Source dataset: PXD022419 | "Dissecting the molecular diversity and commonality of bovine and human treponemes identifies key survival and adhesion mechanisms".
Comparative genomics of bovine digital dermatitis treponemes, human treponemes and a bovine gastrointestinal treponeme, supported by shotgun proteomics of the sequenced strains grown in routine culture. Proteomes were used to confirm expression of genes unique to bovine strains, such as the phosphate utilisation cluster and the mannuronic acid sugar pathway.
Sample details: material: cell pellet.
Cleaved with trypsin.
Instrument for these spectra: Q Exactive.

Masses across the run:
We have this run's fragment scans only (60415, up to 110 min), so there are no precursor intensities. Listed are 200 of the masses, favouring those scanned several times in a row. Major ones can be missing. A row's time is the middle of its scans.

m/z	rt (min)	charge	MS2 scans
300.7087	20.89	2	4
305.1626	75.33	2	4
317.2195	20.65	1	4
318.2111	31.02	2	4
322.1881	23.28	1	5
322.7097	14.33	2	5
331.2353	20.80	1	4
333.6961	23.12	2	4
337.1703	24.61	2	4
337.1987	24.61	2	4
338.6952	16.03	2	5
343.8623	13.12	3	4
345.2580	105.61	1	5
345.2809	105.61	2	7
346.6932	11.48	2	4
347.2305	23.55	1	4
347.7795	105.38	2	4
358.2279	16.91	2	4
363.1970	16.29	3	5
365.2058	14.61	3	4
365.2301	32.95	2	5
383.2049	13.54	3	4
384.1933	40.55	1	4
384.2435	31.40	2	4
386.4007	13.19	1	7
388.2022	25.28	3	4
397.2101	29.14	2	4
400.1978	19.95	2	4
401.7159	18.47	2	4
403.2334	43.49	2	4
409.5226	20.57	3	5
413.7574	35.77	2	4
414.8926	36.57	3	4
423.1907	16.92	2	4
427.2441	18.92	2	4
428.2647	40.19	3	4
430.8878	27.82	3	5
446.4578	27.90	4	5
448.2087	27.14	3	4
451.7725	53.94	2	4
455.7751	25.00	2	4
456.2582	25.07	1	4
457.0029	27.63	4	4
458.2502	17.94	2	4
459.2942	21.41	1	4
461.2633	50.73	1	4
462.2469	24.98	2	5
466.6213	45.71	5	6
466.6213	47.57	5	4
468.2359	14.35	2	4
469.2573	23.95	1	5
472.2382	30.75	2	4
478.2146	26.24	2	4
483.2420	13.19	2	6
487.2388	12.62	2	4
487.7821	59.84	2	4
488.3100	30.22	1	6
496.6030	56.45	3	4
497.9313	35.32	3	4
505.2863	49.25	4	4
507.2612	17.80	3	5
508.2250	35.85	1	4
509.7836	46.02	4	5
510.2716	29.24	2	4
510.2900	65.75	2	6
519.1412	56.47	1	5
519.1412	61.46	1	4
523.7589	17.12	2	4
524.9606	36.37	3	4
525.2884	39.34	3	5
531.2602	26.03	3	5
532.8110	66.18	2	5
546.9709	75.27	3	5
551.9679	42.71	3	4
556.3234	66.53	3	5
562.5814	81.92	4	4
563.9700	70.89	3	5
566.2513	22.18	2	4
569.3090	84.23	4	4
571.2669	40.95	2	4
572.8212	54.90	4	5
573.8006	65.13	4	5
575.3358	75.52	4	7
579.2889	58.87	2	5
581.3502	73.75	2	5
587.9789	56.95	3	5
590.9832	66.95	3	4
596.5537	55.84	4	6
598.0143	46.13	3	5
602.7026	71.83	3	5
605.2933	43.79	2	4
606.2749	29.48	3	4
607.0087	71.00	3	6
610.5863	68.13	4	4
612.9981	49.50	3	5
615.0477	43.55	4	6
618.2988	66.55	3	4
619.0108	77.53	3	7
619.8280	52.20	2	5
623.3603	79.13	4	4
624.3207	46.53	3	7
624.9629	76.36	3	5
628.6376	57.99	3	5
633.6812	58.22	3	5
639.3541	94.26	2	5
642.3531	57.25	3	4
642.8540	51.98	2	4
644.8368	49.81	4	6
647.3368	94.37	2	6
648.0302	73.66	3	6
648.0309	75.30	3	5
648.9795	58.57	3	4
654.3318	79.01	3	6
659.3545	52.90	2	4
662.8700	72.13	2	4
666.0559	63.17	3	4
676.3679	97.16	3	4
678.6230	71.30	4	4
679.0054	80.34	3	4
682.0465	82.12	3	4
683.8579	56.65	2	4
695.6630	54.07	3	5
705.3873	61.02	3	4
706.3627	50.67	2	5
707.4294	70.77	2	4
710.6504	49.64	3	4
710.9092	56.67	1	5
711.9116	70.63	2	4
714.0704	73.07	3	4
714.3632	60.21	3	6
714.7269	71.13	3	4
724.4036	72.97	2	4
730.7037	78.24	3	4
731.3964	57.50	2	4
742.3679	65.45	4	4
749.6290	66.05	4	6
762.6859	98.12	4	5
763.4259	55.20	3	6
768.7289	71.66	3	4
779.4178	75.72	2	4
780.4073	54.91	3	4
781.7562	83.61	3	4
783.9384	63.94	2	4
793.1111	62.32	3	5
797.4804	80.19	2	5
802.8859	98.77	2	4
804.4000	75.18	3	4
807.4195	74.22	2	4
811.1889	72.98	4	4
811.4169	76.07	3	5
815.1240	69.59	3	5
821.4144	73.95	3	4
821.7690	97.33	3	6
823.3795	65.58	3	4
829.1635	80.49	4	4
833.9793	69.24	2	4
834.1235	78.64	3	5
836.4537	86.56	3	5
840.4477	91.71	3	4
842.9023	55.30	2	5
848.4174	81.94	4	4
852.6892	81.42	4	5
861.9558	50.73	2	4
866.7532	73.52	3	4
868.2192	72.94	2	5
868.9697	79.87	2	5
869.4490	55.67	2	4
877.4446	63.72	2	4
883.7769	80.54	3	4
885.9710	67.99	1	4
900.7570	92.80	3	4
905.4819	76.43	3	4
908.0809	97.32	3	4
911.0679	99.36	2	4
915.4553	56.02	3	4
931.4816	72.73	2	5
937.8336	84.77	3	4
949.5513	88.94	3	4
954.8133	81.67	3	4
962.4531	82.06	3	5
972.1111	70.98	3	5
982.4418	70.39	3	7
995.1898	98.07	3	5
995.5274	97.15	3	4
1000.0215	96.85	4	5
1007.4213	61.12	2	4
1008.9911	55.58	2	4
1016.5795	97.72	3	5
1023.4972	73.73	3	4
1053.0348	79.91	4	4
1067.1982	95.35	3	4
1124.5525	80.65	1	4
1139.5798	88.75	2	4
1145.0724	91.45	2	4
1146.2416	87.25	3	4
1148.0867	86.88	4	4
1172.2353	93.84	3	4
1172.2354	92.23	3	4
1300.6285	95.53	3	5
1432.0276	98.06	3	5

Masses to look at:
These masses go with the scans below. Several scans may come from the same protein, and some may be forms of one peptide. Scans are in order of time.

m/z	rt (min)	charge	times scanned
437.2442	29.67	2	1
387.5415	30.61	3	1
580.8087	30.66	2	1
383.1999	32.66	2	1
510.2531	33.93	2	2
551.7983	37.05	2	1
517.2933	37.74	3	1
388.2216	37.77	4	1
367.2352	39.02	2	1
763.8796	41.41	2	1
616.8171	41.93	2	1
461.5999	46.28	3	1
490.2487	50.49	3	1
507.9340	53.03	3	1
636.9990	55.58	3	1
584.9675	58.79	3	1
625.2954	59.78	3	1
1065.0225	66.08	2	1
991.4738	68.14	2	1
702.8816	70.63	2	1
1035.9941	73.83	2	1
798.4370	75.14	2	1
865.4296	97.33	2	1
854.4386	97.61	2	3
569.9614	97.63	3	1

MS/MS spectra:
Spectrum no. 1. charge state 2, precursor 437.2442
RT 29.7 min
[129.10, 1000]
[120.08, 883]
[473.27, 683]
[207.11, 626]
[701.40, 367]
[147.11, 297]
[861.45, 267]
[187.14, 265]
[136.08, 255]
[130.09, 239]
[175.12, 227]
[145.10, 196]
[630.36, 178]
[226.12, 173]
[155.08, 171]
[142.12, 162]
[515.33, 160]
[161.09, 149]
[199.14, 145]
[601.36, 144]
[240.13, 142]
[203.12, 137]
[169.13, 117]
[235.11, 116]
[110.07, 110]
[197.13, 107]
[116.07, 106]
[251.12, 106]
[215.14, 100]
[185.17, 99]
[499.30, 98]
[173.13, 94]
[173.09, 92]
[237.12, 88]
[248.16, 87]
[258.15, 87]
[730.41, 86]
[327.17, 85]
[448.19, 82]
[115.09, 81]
Ranked matches:
  ATADNILR [confident]
Peak identities:
a2: 145.10
b2-H2O: 155.08
b2: 173.09
y1: 175.12
b3-H2O: 226.12
y4: 515.33
y5: 630.36
y6: 701.40
Another precursor seems to contribute: ITSFMEKPGATK/3 at m/z 437.23, with y1 147.11, b2 215.14, y2 248.16, y5 473.27, y6 601.36, y7 730.41, y8 861.45

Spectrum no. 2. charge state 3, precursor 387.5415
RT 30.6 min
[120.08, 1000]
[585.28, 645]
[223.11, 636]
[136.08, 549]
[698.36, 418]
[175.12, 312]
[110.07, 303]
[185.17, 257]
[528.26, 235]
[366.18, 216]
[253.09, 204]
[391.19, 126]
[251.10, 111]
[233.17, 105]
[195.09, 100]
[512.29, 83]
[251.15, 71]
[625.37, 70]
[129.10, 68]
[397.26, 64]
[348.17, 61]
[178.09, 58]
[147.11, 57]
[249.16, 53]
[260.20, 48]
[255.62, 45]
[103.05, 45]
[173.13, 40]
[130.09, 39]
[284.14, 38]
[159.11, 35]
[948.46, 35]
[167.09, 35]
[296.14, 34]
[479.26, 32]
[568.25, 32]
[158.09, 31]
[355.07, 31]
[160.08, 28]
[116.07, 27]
Ranked matches:
  VLSYLGHTDR [confident]
Peak identities:
imm(H): 110.07
imm(Y): 136.08
y1-NH3: 158.09
GH-CO internal: 167.09
y1: 175.12
a2: 185.17
GH internal: 195.09
SY-CO internal: 223.11
SY internal: 251.10
y4-H2O 2+: 255.62
y5-H2O 2+: 284.14
GHT internal: 296.14
y3: 391.19
y4: 528.26
y5-NH3: 568.25
y5: 585.28
y6: 698.36
y8: 948.46

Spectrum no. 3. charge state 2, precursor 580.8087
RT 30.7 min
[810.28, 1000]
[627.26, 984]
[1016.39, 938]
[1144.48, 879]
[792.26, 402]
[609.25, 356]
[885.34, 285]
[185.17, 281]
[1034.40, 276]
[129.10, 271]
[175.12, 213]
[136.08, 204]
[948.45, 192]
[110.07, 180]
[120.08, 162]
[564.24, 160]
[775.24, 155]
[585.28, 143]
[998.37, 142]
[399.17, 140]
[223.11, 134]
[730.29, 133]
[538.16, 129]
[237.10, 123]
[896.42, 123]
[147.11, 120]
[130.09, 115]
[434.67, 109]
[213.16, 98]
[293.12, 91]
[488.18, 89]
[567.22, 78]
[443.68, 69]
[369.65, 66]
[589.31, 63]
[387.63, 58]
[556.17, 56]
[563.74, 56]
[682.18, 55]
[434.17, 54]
Same neutral mass as scan 2, in a different charge state and at about the same time. Recurring here: scan 2's y1, y5 and y8.
Ranked matches:
  VLSYLGHTDR [fairly confident]
Peak identities:
imm(H): 110.07
imm(Y): 136.08
y1: 175.12
a2: 185.17
b2: 213.16
y5: 585.28
y8: 948.45

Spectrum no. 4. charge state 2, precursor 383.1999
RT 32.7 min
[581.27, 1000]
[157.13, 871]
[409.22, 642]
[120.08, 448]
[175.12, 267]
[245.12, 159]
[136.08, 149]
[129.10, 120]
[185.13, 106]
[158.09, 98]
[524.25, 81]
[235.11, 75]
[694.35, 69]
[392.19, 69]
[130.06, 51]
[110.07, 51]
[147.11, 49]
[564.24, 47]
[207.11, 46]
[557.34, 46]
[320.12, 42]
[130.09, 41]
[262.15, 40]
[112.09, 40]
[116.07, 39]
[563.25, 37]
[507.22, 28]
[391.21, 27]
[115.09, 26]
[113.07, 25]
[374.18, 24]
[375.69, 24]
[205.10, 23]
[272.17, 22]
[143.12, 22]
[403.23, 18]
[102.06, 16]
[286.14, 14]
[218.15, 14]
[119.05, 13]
Ranked matches:
  ALGDFSR [confident]
Peak identities:
imm(R-NH3): 112.09
imm(F): 120.08
a2: 157.13
y1-NH3: 158.09
y1: 175.12
b2: 185.13
FS-CO internal: 207.11
FS internal: 235.11
y2-NH3: 245.12
y2: 262.15
LGD internal: 286.14
GDF internal: 320.12
y3-H2O: 391.21
y3-NH3: 392.19
y3: 409.22
y4-NH3: 507.22
y4: 524.25
y5-H2O: 563.25
y5-NH3: 564.24
y5: 581.27
y6: 694.35

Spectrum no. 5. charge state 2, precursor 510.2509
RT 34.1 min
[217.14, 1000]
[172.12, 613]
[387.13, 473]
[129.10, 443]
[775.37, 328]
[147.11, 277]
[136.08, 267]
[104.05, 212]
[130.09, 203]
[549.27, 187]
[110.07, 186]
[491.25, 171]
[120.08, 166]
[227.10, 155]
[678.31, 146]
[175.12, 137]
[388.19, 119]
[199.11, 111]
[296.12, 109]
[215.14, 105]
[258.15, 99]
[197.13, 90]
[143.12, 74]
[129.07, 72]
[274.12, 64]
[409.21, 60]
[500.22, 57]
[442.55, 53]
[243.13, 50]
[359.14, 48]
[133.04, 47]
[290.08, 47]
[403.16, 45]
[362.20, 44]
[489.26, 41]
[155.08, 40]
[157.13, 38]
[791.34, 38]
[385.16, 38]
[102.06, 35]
Ranked matches:
  MIPEC[Carbamidomethyl]IEK [confident]
Peak identities:
imm(E): 102.06
imm(M): 104.05
y1-H2O: 129.10
y1-NH3: 130.09
imm(C(cam)): 133.04
y1: 147.11
a2: 217.14
y2-H2O: 258.15
EC[Carbamidomethyl]I-H2O internal: 385.16
PEC[Carbamidomethyl] internal: 387.13
y6 2+: 388.19
EC[Carbamidomethyl]I internal: 403.16
IPEC[Carbamidomethyl] internal: 500.22
y4: 549.27
y5: 678.31
y6: 775.37

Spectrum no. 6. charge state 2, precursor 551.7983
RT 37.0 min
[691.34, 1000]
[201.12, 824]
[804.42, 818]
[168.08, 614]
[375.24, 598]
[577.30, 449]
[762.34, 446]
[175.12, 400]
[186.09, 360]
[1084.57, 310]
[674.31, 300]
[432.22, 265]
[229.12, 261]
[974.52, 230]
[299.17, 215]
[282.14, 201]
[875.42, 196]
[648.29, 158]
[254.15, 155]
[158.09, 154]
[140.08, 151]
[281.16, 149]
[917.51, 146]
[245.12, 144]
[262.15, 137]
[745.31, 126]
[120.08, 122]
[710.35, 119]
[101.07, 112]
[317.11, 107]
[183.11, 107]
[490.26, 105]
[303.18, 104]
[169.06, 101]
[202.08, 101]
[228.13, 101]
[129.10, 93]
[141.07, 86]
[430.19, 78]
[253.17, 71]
Ranked matches:
  QGILNSDISR [confident]
Peak identities:
a1: 101.07
a2: 158.09
b2-H2O: 168.08
b2-NH3: 169.06
y1: 175.12
IS-H2O internal: 183.11
b2: 186.09
IS internal: 201.12
NS internal: 202.08
LN internal: 228.13
y2-NH3: 245.12
y2: 262.15
b3-H2O: 281.16
b3-NH3: 282.14
b3: 299.17
NSD internal: 317.11
y3: 375.24
LNSD internal: 430.19
y4: 490.26
y5: 577.30
y6-NH3: 674.31
y6: 691.34
b7-H2O: 710.35
y7: 804.42
y8: 917.51
y9: 974.52
Another precursor seems to contribute: DLLNTDEGAR/2 at m/z 552.27, with b2 229.12, y3 303.18, y4 432.22, y6 648.29, y7 762.34, y8 875.42

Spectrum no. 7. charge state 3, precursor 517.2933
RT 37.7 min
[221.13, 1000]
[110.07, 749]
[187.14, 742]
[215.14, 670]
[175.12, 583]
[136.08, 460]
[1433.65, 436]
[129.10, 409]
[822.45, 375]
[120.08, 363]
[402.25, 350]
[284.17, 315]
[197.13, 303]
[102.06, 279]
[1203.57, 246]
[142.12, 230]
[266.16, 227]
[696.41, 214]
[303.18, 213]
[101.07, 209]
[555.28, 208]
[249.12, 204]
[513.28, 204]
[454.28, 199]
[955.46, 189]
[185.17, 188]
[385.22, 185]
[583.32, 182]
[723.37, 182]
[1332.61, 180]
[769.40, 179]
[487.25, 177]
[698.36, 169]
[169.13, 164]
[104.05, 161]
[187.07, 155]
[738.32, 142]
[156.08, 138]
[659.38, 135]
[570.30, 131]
Ranked matches:
  EIDKSPAILEGIHK [fairly confident]
Peak identities:
a1: 102.06
imm(H): 110.07
y1-H2O: 129.10
a2: 215.14
y2-H2O: 266.16
y2: 284.17
y4: 454.28
b5-H2O: 555.28
y5: 583.32
y6: 696.41
b7-H2O: 723.37
Another precursor seems to contribute: TFTLMGEAGAGQHTK/3 at m/z 516.92, with b2 249.12, y3 385.22, y4 513.28, y5 570.30, y7 698.36, y8 769.40, y10 955.46

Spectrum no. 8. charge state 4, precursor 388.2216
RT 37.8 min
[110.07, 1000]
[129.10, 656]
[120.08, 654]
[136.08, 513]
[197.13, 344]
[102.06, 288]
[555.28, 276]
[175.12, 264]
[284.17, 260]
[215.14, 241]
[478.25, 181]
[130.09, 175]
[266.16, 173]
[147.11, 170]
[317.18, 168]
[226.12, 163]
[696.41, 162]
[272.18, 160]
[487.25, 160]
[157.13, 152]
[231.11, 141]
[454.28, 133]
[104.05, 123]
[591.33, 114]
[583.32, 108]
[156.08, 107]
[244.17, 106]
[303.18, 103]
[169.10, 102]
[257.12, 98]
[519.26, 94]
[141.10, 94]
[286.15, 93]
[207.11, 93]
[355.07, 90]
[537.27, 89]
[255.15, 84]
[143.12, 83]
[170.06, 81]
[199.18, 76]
The same neutral mass as scan 7, in a different charge state and at about the same time. Shared peaks include scan 7's y2, y4, y5 and y6.
Ranked matches:
  EIDKSPAILEGIHK [fairly confident]
Peak identities:
a1: 102.06
imm(H): 110.07
y1-H2O: 129.10
y1-NH3: 130.09
y1: 147.11
a2: 215.14
y2-H2O: 266.16
y2: 284.17
y4: 454.28
b5-H2O: 555.28
y5: 583.32
y6: 696.41

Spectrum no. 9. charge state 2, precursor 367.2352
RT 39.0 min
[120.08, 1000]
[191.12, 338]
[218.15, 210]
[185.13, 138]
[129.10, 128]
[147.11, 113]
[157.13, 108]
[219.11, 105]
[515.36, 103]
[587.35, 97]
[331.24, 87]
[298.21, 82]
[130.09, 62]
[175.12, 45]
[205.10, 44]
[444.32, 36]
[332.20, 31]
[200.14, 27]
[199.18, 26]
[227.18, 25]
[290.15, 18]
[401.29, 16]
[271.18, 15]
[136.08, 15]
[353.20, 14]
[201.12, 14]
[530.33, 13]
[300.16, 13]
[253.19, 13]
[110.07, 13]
Ranked matches:
  AFAIIAK [confident]
Peak identities:
imm(F): 120.08
y1-H2O: 129.10
y1-NH3: 130.09
y1: 147.11
AI-CO internal: 157.13
AI internal: 185.13
a2: 191.12
II-CO internal: 199.18
y2-H2O: 200.14
y2-NH3: 201.12
y2: 218.15
b2: 219.11
II internal: 227.18
b3: 290.15
AII internal: 298.21
y3: 331.24
FAI internal: 332.20
y4: 444.32
y5: 515.36
b6: 587.35

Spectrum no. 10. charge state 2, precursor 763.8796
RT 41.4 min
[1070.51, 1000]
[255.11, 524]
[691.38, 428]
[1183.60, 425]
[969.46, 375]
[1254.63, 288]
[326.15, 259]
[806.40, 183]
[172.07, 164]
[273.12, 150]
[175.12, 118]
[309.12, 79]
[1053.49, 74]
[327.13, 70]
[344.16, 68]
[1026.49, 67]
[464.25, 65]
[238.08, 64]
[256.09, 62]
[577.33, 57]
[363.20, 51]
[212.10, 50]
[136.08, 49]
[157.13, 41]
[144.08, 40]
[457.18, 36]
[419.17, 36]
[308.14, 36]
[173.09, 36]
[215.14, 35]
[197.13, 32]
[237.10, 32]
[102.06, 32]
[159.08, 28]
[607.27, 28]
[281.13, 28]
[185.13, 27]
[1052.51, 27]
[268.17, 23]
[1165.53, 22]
Ranked matches:
  NGTAITYDNLTSTR [confident]
Peak identities:
imm(Y): 136.08
a2: 144.08
AI-CO internal: 157.13
GT internal: 159.08
b2: 172.07
TA internal: 173.09
y1: 175.12
AI internal: 185.13
IT-H2O internal: 197.13
IT internal: 215.14
b3-H2O: 255.11
b3-NH3: 256.09
b3: 273.12
b4-H2O: 326.15
b4-NH3: 327.13
b4: 344.16
y3: 363.20
y4: 464.25
y5: 577.33
y6: 691.38
y7: 806.40
y8: 969.46
y9-H2O: 1052.51
y9-NH3: 1053.49
y9: 1070.51
y10: 1183.60
y11: 1254.63

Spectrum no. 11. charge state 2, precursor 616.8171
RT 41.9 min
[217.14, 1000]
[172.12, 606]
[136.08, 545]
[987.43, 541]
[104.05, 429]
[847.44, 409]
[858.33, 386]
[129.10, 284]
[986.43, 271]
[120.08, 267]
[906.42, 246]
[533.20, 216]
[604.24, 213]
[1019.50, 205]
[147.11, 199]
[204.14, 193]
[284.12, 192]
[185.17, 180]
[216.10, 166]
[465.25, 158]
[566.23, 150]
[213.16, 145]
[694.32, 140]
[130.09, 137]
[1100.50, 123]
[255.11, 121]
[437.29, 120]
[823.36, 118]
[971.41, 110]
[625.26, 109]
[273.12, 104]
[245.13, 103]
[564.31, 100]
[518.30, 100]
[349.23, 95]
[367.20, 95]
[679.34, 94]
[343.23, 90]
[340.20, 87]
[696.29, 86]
Ranked matches:
  QSGLPADVNGFK [confident]
Peak identities:
imm(F): 120.08
y1-H2O: 129.10
y1-NH3: 130.09
y1: 147.11
b2: 216.10
b3-H2O: 255.11
b3: 273.12
y4: 465.25
y5: 564.31
y6: 679.34
y8: 847.44

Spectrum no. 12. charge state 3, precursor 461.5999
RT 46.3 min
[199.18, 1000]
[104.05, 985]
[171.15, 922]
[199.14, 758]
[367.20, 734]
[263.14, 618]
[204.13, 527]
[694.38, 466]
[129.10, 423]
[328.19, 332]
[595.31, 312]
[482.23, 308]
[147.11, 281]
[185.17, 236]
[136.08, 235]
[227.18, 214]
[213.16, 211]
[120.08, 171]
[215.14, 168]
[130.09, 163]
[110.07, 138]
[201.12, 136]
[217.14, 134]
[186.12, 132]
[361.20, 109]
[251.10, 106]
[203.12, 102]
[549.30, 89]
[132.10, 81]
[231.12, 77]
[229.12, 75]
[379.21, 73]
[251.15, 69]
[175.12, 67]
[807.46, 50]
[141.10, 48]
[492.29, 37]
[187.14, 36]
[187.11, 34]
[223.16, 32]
Ranked matches:
  HLQIAVTAPFSAK [fairly confident]
Peak identities:
imm(H): 110.07
imm(F): 120.08
y1-H2O: 129.10
y1-NH3: 130.09
y1: 147.11
y2-NH3: 201.12
a2: 223.16
b2: 251.15
y7 2+: 361.20
b3: 379.21
b4: 492.29
y5: 549.30

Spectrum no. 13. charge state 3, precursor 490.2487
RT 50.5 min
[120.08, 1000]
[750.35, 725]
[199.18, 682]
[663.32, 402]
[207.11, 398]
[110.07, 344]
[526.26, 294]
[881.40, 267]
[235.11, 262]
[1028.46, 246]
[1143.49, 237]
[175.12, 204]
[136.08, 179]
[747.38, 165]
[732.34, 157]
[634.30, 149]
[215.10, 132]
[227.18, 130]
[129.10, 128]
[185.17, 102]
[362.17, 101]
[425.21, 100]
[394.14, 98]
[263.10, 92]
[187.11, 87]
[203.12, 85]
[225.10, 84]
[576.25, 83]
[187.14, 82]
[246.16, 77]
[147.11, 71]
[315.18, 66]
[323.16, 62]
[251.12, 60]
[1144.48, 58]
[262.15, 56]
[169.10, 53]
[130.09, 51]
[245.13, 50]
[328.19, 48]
Ranked matches:
  IIVDFMSHTYSR [confident]
Peak identities:
imm(H): 110.07
imm(F): 120.08
imm(Y): 136.08
y1: 175.12
VD-CO internal: 187.11
a2: 199.18
VD internal: 215.10
SH internal: 225.10
b2: 227.18
DF-CO internal: 235.11
y2-NH3: 245.13
y2: 262.15
DF internal: 263.10
y5-H2O 2+: 323.16
IVD internal: 328.19
VDF internal: 362.17
y3: 425.21
y4: 526.26
y5: 663.32
y6-H2O: 732.34
y6: 750.35
y7: 881.40
y8: 1028.46
y9: 1143.49

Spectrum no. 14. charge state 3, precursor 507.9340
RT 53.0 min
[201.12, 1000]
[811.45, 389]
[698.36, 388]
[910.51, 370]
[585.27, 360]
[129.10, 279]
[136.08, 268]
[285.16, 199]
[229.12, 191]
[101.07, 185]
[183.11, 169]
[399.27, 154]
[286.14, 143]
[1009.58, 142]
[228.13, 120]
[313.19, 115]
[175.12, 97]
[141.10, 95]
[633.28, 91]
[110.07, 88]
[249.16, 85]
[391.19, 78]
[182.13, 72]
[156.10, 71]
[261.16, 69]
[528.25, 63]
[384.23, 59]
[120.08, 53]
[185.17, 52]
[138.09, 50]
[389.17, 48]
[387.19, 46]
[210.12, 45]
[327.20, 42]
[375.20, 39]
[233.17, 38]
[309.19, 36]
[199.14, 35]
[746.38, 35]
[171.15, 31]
Ranked matches:
  LGSELIYIEENGGK [fairly confident]
Peak identities:
y1-H2O: 129.10
imm(Y): 136.08
y3: 261.16
y4: 375.20
b4: 387.19
y6: 633.28
y7: 746.38
Another precursor seems to contribute: DLGVQVVILGHSER/3 at m/z 507.95, with y1 175.12, b2 229.12, b3 286.14, y3 391.19, y4 528.25, y5 585.27, y6 698.36, y7 811.45, y8 910.51, y9 1009.58

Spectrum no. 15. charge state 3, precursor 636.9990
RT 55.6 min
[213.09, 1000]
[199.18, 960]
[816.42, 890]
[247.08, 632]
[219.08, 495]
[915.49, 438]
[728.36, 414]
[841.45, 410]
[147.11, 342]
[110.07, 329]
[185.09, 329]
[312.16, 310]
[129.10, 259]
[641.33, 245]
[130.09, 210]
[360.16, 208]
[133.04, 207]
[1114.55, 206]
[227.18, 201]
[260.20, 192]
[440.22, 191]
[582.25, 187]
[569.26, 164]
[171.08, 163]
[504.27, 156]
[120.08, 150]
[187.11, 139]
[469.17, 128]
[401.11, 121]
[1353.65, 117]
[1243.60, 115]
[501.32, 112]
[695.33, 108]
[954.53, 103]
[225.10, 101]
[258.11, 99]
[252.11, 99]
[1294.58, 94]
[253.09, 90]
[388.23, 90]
Ranked matches:
  LLPDVQEC[Carbamidomethyl]ILSHDELK [confident]
Peak identities:
imm(H): 110.07
y1-H2O: 129.10
y1-NH3: 130.09
imm(C(cam)): 133.04
y1: 147.11
a2: 199.18
b2: 227.18
y2: 260.20
y5-H2O 2+: 312.16
PDVQ internal: 440.22
SHDE internal: 469.17
y4: 504.27
PDVQE internal: 569.26
y5: 641.33
y6: 728.36
y7: 841.45
y8: 954.53
y9: 1114.55
y10: 1243.60
y11-H2O: 1353.65
Another precursor seems to contribute: DMLVGEELGVGR/2 at m/z 637.83, with b2 247.08, b3 360.16, y4 388.23, y5 501.32, y8 816.42, y9 915.49

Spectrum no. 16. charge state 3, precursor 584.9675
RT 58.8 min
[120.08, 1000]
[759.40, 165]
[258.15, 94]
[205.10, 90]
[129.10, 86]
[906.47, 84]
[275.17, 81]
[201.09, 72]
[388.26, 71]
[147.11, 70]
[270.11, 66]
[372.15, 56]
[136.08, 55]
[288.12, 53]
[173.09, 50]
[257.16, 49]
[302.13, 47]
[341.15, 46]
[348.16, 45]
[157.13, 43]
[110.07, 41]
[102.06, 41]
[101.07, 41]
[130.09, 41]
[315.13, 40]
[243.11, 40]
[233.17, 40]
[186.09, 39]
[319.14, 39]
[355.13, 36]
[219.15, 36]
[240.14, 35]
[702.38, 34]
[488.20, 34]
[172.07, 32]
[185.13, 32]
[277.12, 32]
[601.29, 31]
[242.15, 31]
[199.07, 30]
Ranked matches:
  IADTAEFVFGNAEIQK [confident]
Peak identities:
imm(Q): 101.07
imm(E): 102.06
imm(F): 120.08
y1-H2O: 129.10
y1-NH3: 130.09
y1: 147.11
a2: 157.13
GN internal: 172.07
TA internal: 173.09
b2: 185.13
NA internal: 186.09
AE internal: 201.09
FG internal: 205.10
IQ internal: 242.15
GNA internal: 243.11
y2-H2O: 257.16
y2-NH3: 258.15
ADT-H2O internal: 270.11
y2: 275.17
EF internal: 277.12
ADT internal: 288.12
TAE internal: 302.13
NAE internal: 315.13
FGN internal: 319.14
AEF internal: 348.16
GNAE internal: 372.15
y3: 388.26
b6: 601.29
y6: 702.38
y7: 759.40
y8: 906.47

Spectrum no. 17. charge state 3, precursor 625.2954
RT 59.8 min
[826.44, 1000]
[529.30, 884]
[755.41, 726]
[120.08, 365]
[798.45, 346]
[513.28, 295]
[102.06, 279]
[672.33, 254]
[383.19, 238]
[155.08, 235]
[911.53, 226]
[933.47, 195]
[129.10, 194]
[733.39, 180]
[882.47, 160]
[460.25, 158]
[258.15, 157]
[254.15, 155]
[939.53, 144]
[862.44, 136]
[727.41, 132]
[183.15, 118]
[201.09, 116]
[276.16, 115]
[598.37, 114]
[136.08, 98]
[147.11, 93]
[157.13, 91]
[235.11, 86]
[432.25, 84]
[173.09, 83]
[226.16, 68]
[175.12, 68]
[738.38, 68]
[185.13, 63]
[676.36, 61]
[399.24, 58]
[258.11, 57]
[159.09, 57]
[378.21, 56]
Ranked matches:
  IC[Carbamidomethyl]IC[Carbamidomethyl]DC[Carbamidomethyl]GLPIPDGVER [fairly confident]
Peak identities:
imm(E): 102.06
y1: 175.12
y4: 460.25
y6: 672.33
y8: 882.47
Another precursor seems to contribute: RLENLEAIAEGFPGVEK/3 at m/z 624.67, with y1 147.11, y2 276.16, b3 399.24, y4 432.25, b4 513.28, y5 529.30, y6 676.36, y7 733.39, b6 755.41, b7 826.44, y8 862.44, y9 933.47

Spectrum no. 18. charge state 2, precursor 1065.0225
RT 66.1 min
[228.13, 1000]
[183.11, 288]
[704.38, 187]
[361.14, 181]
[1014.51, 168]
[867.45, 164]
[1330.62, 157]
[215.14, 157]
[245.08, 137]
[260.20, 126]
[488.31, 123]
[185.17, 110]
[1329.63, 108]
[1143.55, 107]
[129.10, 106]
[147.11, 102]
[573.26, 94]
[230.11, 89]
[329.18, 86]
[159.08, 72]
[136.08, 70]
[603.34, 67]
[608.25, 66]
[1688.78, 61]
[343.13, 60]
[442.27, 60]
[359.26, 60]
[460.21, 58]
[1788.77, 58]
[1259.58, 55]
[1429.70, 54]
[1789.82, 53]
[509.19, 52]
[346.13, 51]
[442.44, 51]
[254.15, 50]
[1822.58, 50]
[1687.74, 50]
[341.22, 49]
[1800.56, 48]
Ranked matches:
  GAVITGSDVADEFYTDEVLK [confident]
Peak identities:
y1-H2O: 129.10
imm(Y): 136.08
y1: 147.11
TG internal: 159.08
IT internal: 215.14
b3: 228.13
DE internal: 245.08
y2: 260.20
b4: 341.22
TDE internal: 346.13
y3: 359.26
TGSD internal: 361.14
b5: 442.27
y4: 488.31
YTDE internal: 509.19
y5: 603.34
y6: 704.38
y7: 867.45
y8: 1014.51
y9: 1143.55
y11: 1329.63

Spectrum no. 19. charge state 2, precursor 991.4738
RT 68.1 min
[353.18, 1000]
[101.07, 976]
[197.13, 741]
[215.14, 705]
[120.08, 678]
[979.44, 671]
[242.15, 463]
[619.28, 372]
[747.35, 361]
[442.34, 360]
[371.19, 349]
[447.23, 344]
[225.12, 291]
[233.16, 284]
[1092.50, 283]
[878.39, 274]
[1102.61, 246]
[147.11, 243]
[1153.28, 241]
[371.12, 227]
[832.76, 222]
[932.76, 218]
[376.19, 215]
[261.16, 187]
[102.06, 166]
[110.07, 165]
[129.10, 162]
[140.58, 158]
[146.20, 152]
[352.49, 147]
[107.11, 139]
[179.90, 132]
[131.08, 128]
Ranked matches:
  ELQSGDLFITMGAGDNWK [fairly confident]
Peak identities:
imm(Q): 101.07
a1: 102.06
imm(F): 120.08
y1-H2O: 129.10
y1: 147.11
a2: 215.14
b2-H2O: 225.12
LF-CO internal: 233.16
LQ internal: 242.15
LF internal: 261.16
b3-H2O: 353.18
b3: 371.19
DLF internal: 376.19
y3: 447.23
y5: 619.28
y7: 747.35
y8: 878.39
y9: 979.44
y10: 1092.50

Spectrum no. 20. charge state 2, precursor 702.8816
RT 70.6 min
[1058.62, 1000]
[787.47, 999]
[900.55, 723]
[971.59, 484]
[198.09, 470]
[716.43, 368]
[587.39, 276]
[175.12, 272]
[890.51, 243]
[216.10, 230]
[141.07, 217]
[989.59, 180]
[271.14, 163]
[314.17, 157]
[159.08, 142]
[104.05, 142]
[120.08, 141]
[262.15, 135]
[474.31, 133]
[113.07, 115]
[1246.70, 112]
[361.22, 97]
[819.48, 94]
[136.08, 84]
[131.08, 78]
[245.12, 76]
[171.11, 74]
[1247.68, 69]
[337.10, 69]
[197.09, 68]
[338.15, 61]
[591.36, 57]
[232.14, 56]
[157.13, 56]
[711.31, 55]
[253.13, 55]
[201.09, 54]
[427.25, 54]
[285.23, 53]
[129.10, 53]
Ranked matches:
  GTGMSALAELLVSR [confident]
Peak identities:
imm(M): 104.05
a2: 131.08
b2-H2O: 141.07
b2: 159.08
y1: 175.12
b3-H2O: 198.09
AE internal: 201.09
b3: 216.10
y2-NH3: 245.12
y2: 262.15
LAE internal: 314.17
y3: 361.22
LAEL internal: 427.25
y4: 474.31
y5: 587.39
y6: 716.43
y7: 787.47
y8: 900.55
y9: 971.59
y10: 1058.62
y12: 1246.70

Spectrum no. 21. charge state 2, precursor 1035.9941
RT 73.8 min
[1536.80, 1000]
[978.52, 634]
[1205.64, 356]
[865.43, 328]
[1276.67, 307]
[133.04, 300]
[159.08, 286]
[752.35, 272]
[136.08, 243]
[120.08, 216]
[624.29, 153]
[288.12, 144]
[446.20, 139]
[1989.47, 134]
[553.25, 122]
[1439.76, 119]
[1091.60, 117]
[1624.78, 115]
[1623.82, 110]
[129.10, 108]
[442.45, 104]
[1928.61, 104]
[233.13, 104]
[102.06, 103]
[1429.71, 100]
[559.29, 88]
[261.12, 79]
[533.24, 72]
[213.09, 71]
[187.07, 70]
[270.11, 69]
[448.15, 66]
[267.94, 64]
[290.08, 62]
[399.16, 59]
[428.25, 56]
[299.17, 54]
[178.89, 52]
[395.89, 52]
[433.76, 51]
Ranked matches:
  TGEC[Carbamidomethyl]SPYANIILQAAC[Carbamidomethyl]RF [confident]
Peak identities:
imm(E): 102.06
imm(F): 120.08
imm(C(cam)): 133.04
imm(Y): 136.08
b2: 159.08
GE internal: 187.07
PY-CO internal: 233.13
PY internal: 261.12
b3-H2O: 270.11
b3: 288.12
EC[Carbamidomethyl] internal: 290.08
ANI internal: 299.17
PYAN internal: 446.20
b4: 448.15
y4: 553.25
PYANI internal: 559.29
y5: 624.29
y6: 752.35
y7: 865.43
y8: 978.52
y9: 1091.60
y10: 1205.64
y11: 1276.67
b13-H2O: 1429.71
y12: 1439.76
y13: 1536.80
y14: 1623.82

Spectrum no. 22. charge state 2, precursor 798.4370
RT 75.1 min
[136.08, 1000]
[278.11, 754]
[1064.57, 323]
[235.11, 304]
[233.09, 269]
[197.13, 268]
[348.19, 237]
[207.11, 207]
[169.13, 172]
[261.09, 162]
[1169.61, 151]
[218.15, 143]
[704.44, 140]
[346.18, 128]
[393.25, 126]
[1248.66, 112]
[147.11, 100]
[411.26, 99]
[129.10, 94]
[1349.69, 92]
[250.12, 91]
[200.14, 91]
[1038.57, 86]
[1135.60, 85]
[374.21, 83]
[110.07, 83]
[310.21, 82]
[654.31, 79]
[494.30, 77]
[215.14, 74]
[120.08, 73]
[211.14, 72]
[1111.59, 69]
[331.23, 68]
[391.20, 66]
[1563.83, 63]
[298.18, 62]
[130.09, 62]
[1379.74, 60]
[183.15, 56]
Ranked matches:
  SFLLAPSLLSADFSK [fairly confident]
Peak identities:
imm(F): 120.08
y1-H2O: 129.10
y1-NH3: 130.09
y1: 147.11
a2: 207.11
b2: 235.11
PSL internal: 298.18
b3: 348.19
PSLL internal: 411.26
y6: 654.31
y10: 1064.57
y11: 1135.60
Another precursor seems to contribute: YNIEPVITITHFEMPLYLAK/3 at m/z 798.10, with y2 218.15, b2 278.11, y3 331.23, b3 391.20, y4 494.30, y6 704.44, y9 1111.59, y10 1248.66, y11 1349.69, y13 1563.83

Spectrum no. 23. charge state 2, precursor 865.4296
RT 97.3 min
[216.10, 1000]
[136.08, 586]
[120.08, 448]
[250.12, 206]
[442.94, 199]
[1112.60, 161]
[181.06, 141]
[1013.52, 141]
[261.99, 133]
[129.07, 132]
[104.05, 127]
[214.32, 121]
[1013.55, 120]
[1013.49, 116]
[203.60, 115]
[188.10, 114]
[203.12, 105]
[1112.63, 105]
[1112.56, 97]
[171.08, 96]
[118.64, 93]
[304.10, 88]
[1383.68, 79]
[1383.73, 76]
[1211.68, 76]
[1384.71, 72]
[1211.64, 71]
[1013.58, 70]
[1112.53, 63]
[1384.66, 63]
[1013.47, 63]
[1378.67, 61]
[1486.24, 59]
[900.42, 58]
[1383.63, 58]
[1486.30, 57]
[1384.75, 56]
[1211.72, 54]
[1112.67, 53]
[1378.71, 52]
Ranked matches:
  TNMGDVVLAEVLNYGL + a sodium ion in place of a proton (+21.982 Da) (site open) [tentative]
Peak identities:
imm(M): 104.05
imm(Y): 136.08
a2: 188.10
b2: 216.10
MGD internal: 304.10
y9: 1013.52
y10: 1112.60
y11: 1211.68
b13: 1378.67
y13: 1383.73

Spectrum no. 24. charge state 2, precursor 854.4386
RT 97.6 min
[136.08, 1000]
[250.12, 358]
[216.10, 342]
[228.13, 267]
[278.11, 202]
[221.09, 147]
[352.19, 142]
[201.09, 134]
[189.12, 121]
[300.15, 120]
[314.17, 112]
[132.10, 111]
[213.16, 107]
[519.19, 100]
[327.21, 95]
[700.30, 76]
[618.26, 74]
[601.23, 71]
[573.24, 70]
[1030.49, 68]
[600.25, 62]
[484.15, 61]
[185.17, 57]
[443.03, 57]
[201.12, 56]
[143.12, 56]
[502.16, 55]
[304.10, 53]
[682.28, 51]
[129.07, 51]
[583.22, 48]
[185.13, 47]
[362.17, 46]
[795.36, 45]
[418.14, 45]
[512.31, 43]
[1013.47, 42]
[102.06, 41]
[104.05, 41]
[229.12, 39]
Ranked matches:
  TNMGDVVLAEVLNYGL [fairly confident]
Peak identities:
imm(E): 102.06
imm(M): 104.05
y1: 132.10
imm(Y): 136.08
LA internal: 185.13
VL-CO internal: 185.17
y2: 189.12
AE internal: 201.09
EV-CO internal: 201.12
VL internal: 213.16
b2: 216.10
YG internal: 221.09
LN internal: 228.13
EV internal: 229.12
NY-CO internal: 250.12
NY internal: 278.11
AEV internal: 300.15
MGD internal: 304.10
DVV internal: 314.17
VLN internal: 327.21
y3: 352.19
NMGD internal: 418.14
b5-NH3: 502.16
b5: 519.19
b6-H2O: 600.25
b6-NH3: 601.23
b6: 618.26
b7-NH3: 700.30
b10-NH3: 1013.47
b10: 1030.49

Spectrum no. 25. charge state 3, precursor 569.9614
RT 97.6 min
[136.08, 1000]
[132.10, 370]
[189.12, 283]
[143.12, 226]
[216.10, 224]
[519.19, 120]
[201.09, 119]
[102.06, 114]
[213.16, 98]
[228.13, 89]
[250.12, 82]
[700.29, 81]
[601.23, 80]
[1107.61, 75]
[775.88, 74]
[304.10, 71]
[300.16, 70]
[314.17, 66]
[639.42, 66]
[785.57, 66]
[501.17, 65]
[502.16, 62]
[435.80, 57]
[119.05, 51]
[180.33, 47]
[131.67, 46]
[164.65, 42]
The same neutral mass as scan 24, in a different charge state and at about the same time. Shared peaks include that scan's b2, b5, y1 and y2.
Ranked matches:
  TNMGDVVLAEVLNYGL [fairly confident]
Peak identities:
imm(E): 102.06
y1: 132.10
imm(Y): 136.08
y2: 189.12
AE internal: 201.09
VL internal: 213.16
b2: 216.10
LN internal: 228.13
AEV internal: 300.16
MGD internal: 304.10
DVV internal: 314.17
b5-H2O: 501.17
b5-NH3: 502.16
b5: 519.19
b6-NH3: 601.23
b7-NH3: 700.29

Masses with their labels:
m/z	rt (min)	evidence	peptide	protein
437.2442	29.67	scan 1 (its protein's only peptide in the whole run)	ATADNILR	Glycerate kinase (A0AAE6ITZ2) (rests on one peptide)
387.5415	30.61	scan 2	VLSYLGHTDR	rbsD
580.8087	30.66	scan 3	VLSYLGHTDR	rbsD
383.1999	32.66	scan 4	ALGDFSR	murC
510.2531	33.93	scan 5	MIPEC[Carbamidomethyl]IEK	rpe
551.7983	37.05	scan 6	QGILNSDISR	rbsD
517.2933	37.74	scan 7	EIDKSPAILEGIHK	rbsD
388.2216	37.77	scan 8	EIDKSPAILEGIHK	rbsD
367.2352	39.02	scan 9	AFAIIAK	Lipoprotein (A0AAE6M7M4)
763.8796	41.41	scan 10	NGTAITYDNLTSTR	Lipoprotein (A0AAE6M7M4)
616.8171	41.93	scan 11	QSGLPADVNGFK	murC
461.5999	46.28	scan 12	HLQIAVTAPFSAK	murC
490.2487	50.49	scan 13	IIVDFMSHTYSR	murC
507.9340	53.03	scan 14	LGSELIYIEENGGK	rpe
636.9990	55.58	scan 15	LLPDVQEC[Carbamidomethyl]ILSHDELK	rbsD
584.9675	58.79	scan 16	IADTAEFVFGNAEIQK	Lipoprotein (A0AAE6M7M4)
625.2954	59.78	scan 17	IC[Carbamidomethyl]IC[Carbamidomethyl]DC[Carbamidomethyl]GLPIPDGVER	rbsD
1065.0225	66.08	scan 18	GAVITGSDVADEFYTDEVLK	murC
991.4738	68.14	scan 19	ELQSGDLFITMGAGDNWK	murC
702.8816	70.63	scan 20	GTGMSALAELLVSR	murC
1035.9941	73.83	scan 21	TGEC[Carbamidomethyl]SPYANIILQAAC[Carbamidomethyl]RF	rbsD
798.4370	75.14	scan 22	SFLLAPSLLSADFSK	rpe
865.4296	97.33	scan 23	TNMGDVVLAEVLNYGL + a sodium ion in place of a proton (+21.982 Da) (site open) (only a guess)	Lipoprotein (A0AAE6M7M4), if the peptide is right
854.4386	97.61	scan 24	TNMGDVVLAEVLNYGL	Lipoprotein (A0AAE6M7M4)
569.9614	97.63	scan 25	TNMGDVVLAEVLNYGL	Lipoprotein (A0AAE6M7M4)

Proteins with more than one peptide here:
- Scans 2, 3, 6, 7, 8, 15, 17 and 21: 6 peptides of D-ribose pyranase (rbsD, A0AAE6IWC7, Treponema phagedenis). These scans cover residues 4-39, 72-101 and 113-130 of its 130 residues.
- Scans 4, 11, 12, 13, 18, 19 and 20: 7 peptides of UDP-N-acetylmuramate--L-alanine ligase (murC, A0AAE6M749, Treponema phagedenis). These scans cover residues 3-14, 22-68, 107-113, 373-384 and 451-468 of its 479 residues.
- Scans 5, 14 and 22: 3 peptides of Ribulose-phosphate 3-epimerase (rpe, A0A0B7GT17, Treponema phagedenis). These scans cover residues 4-32 and 150-157 of its 209 residues.
- Scans 9, 10, 16, 24 and 25: 4 peptides of Lipoprotein (FUT82_08365, A0AAE6M7M4, Treponema phagedenis). These scans cover residues 49-64, 78-84, 244-257 and 361-376 of its 376 residues. Scan 23 may belong here too.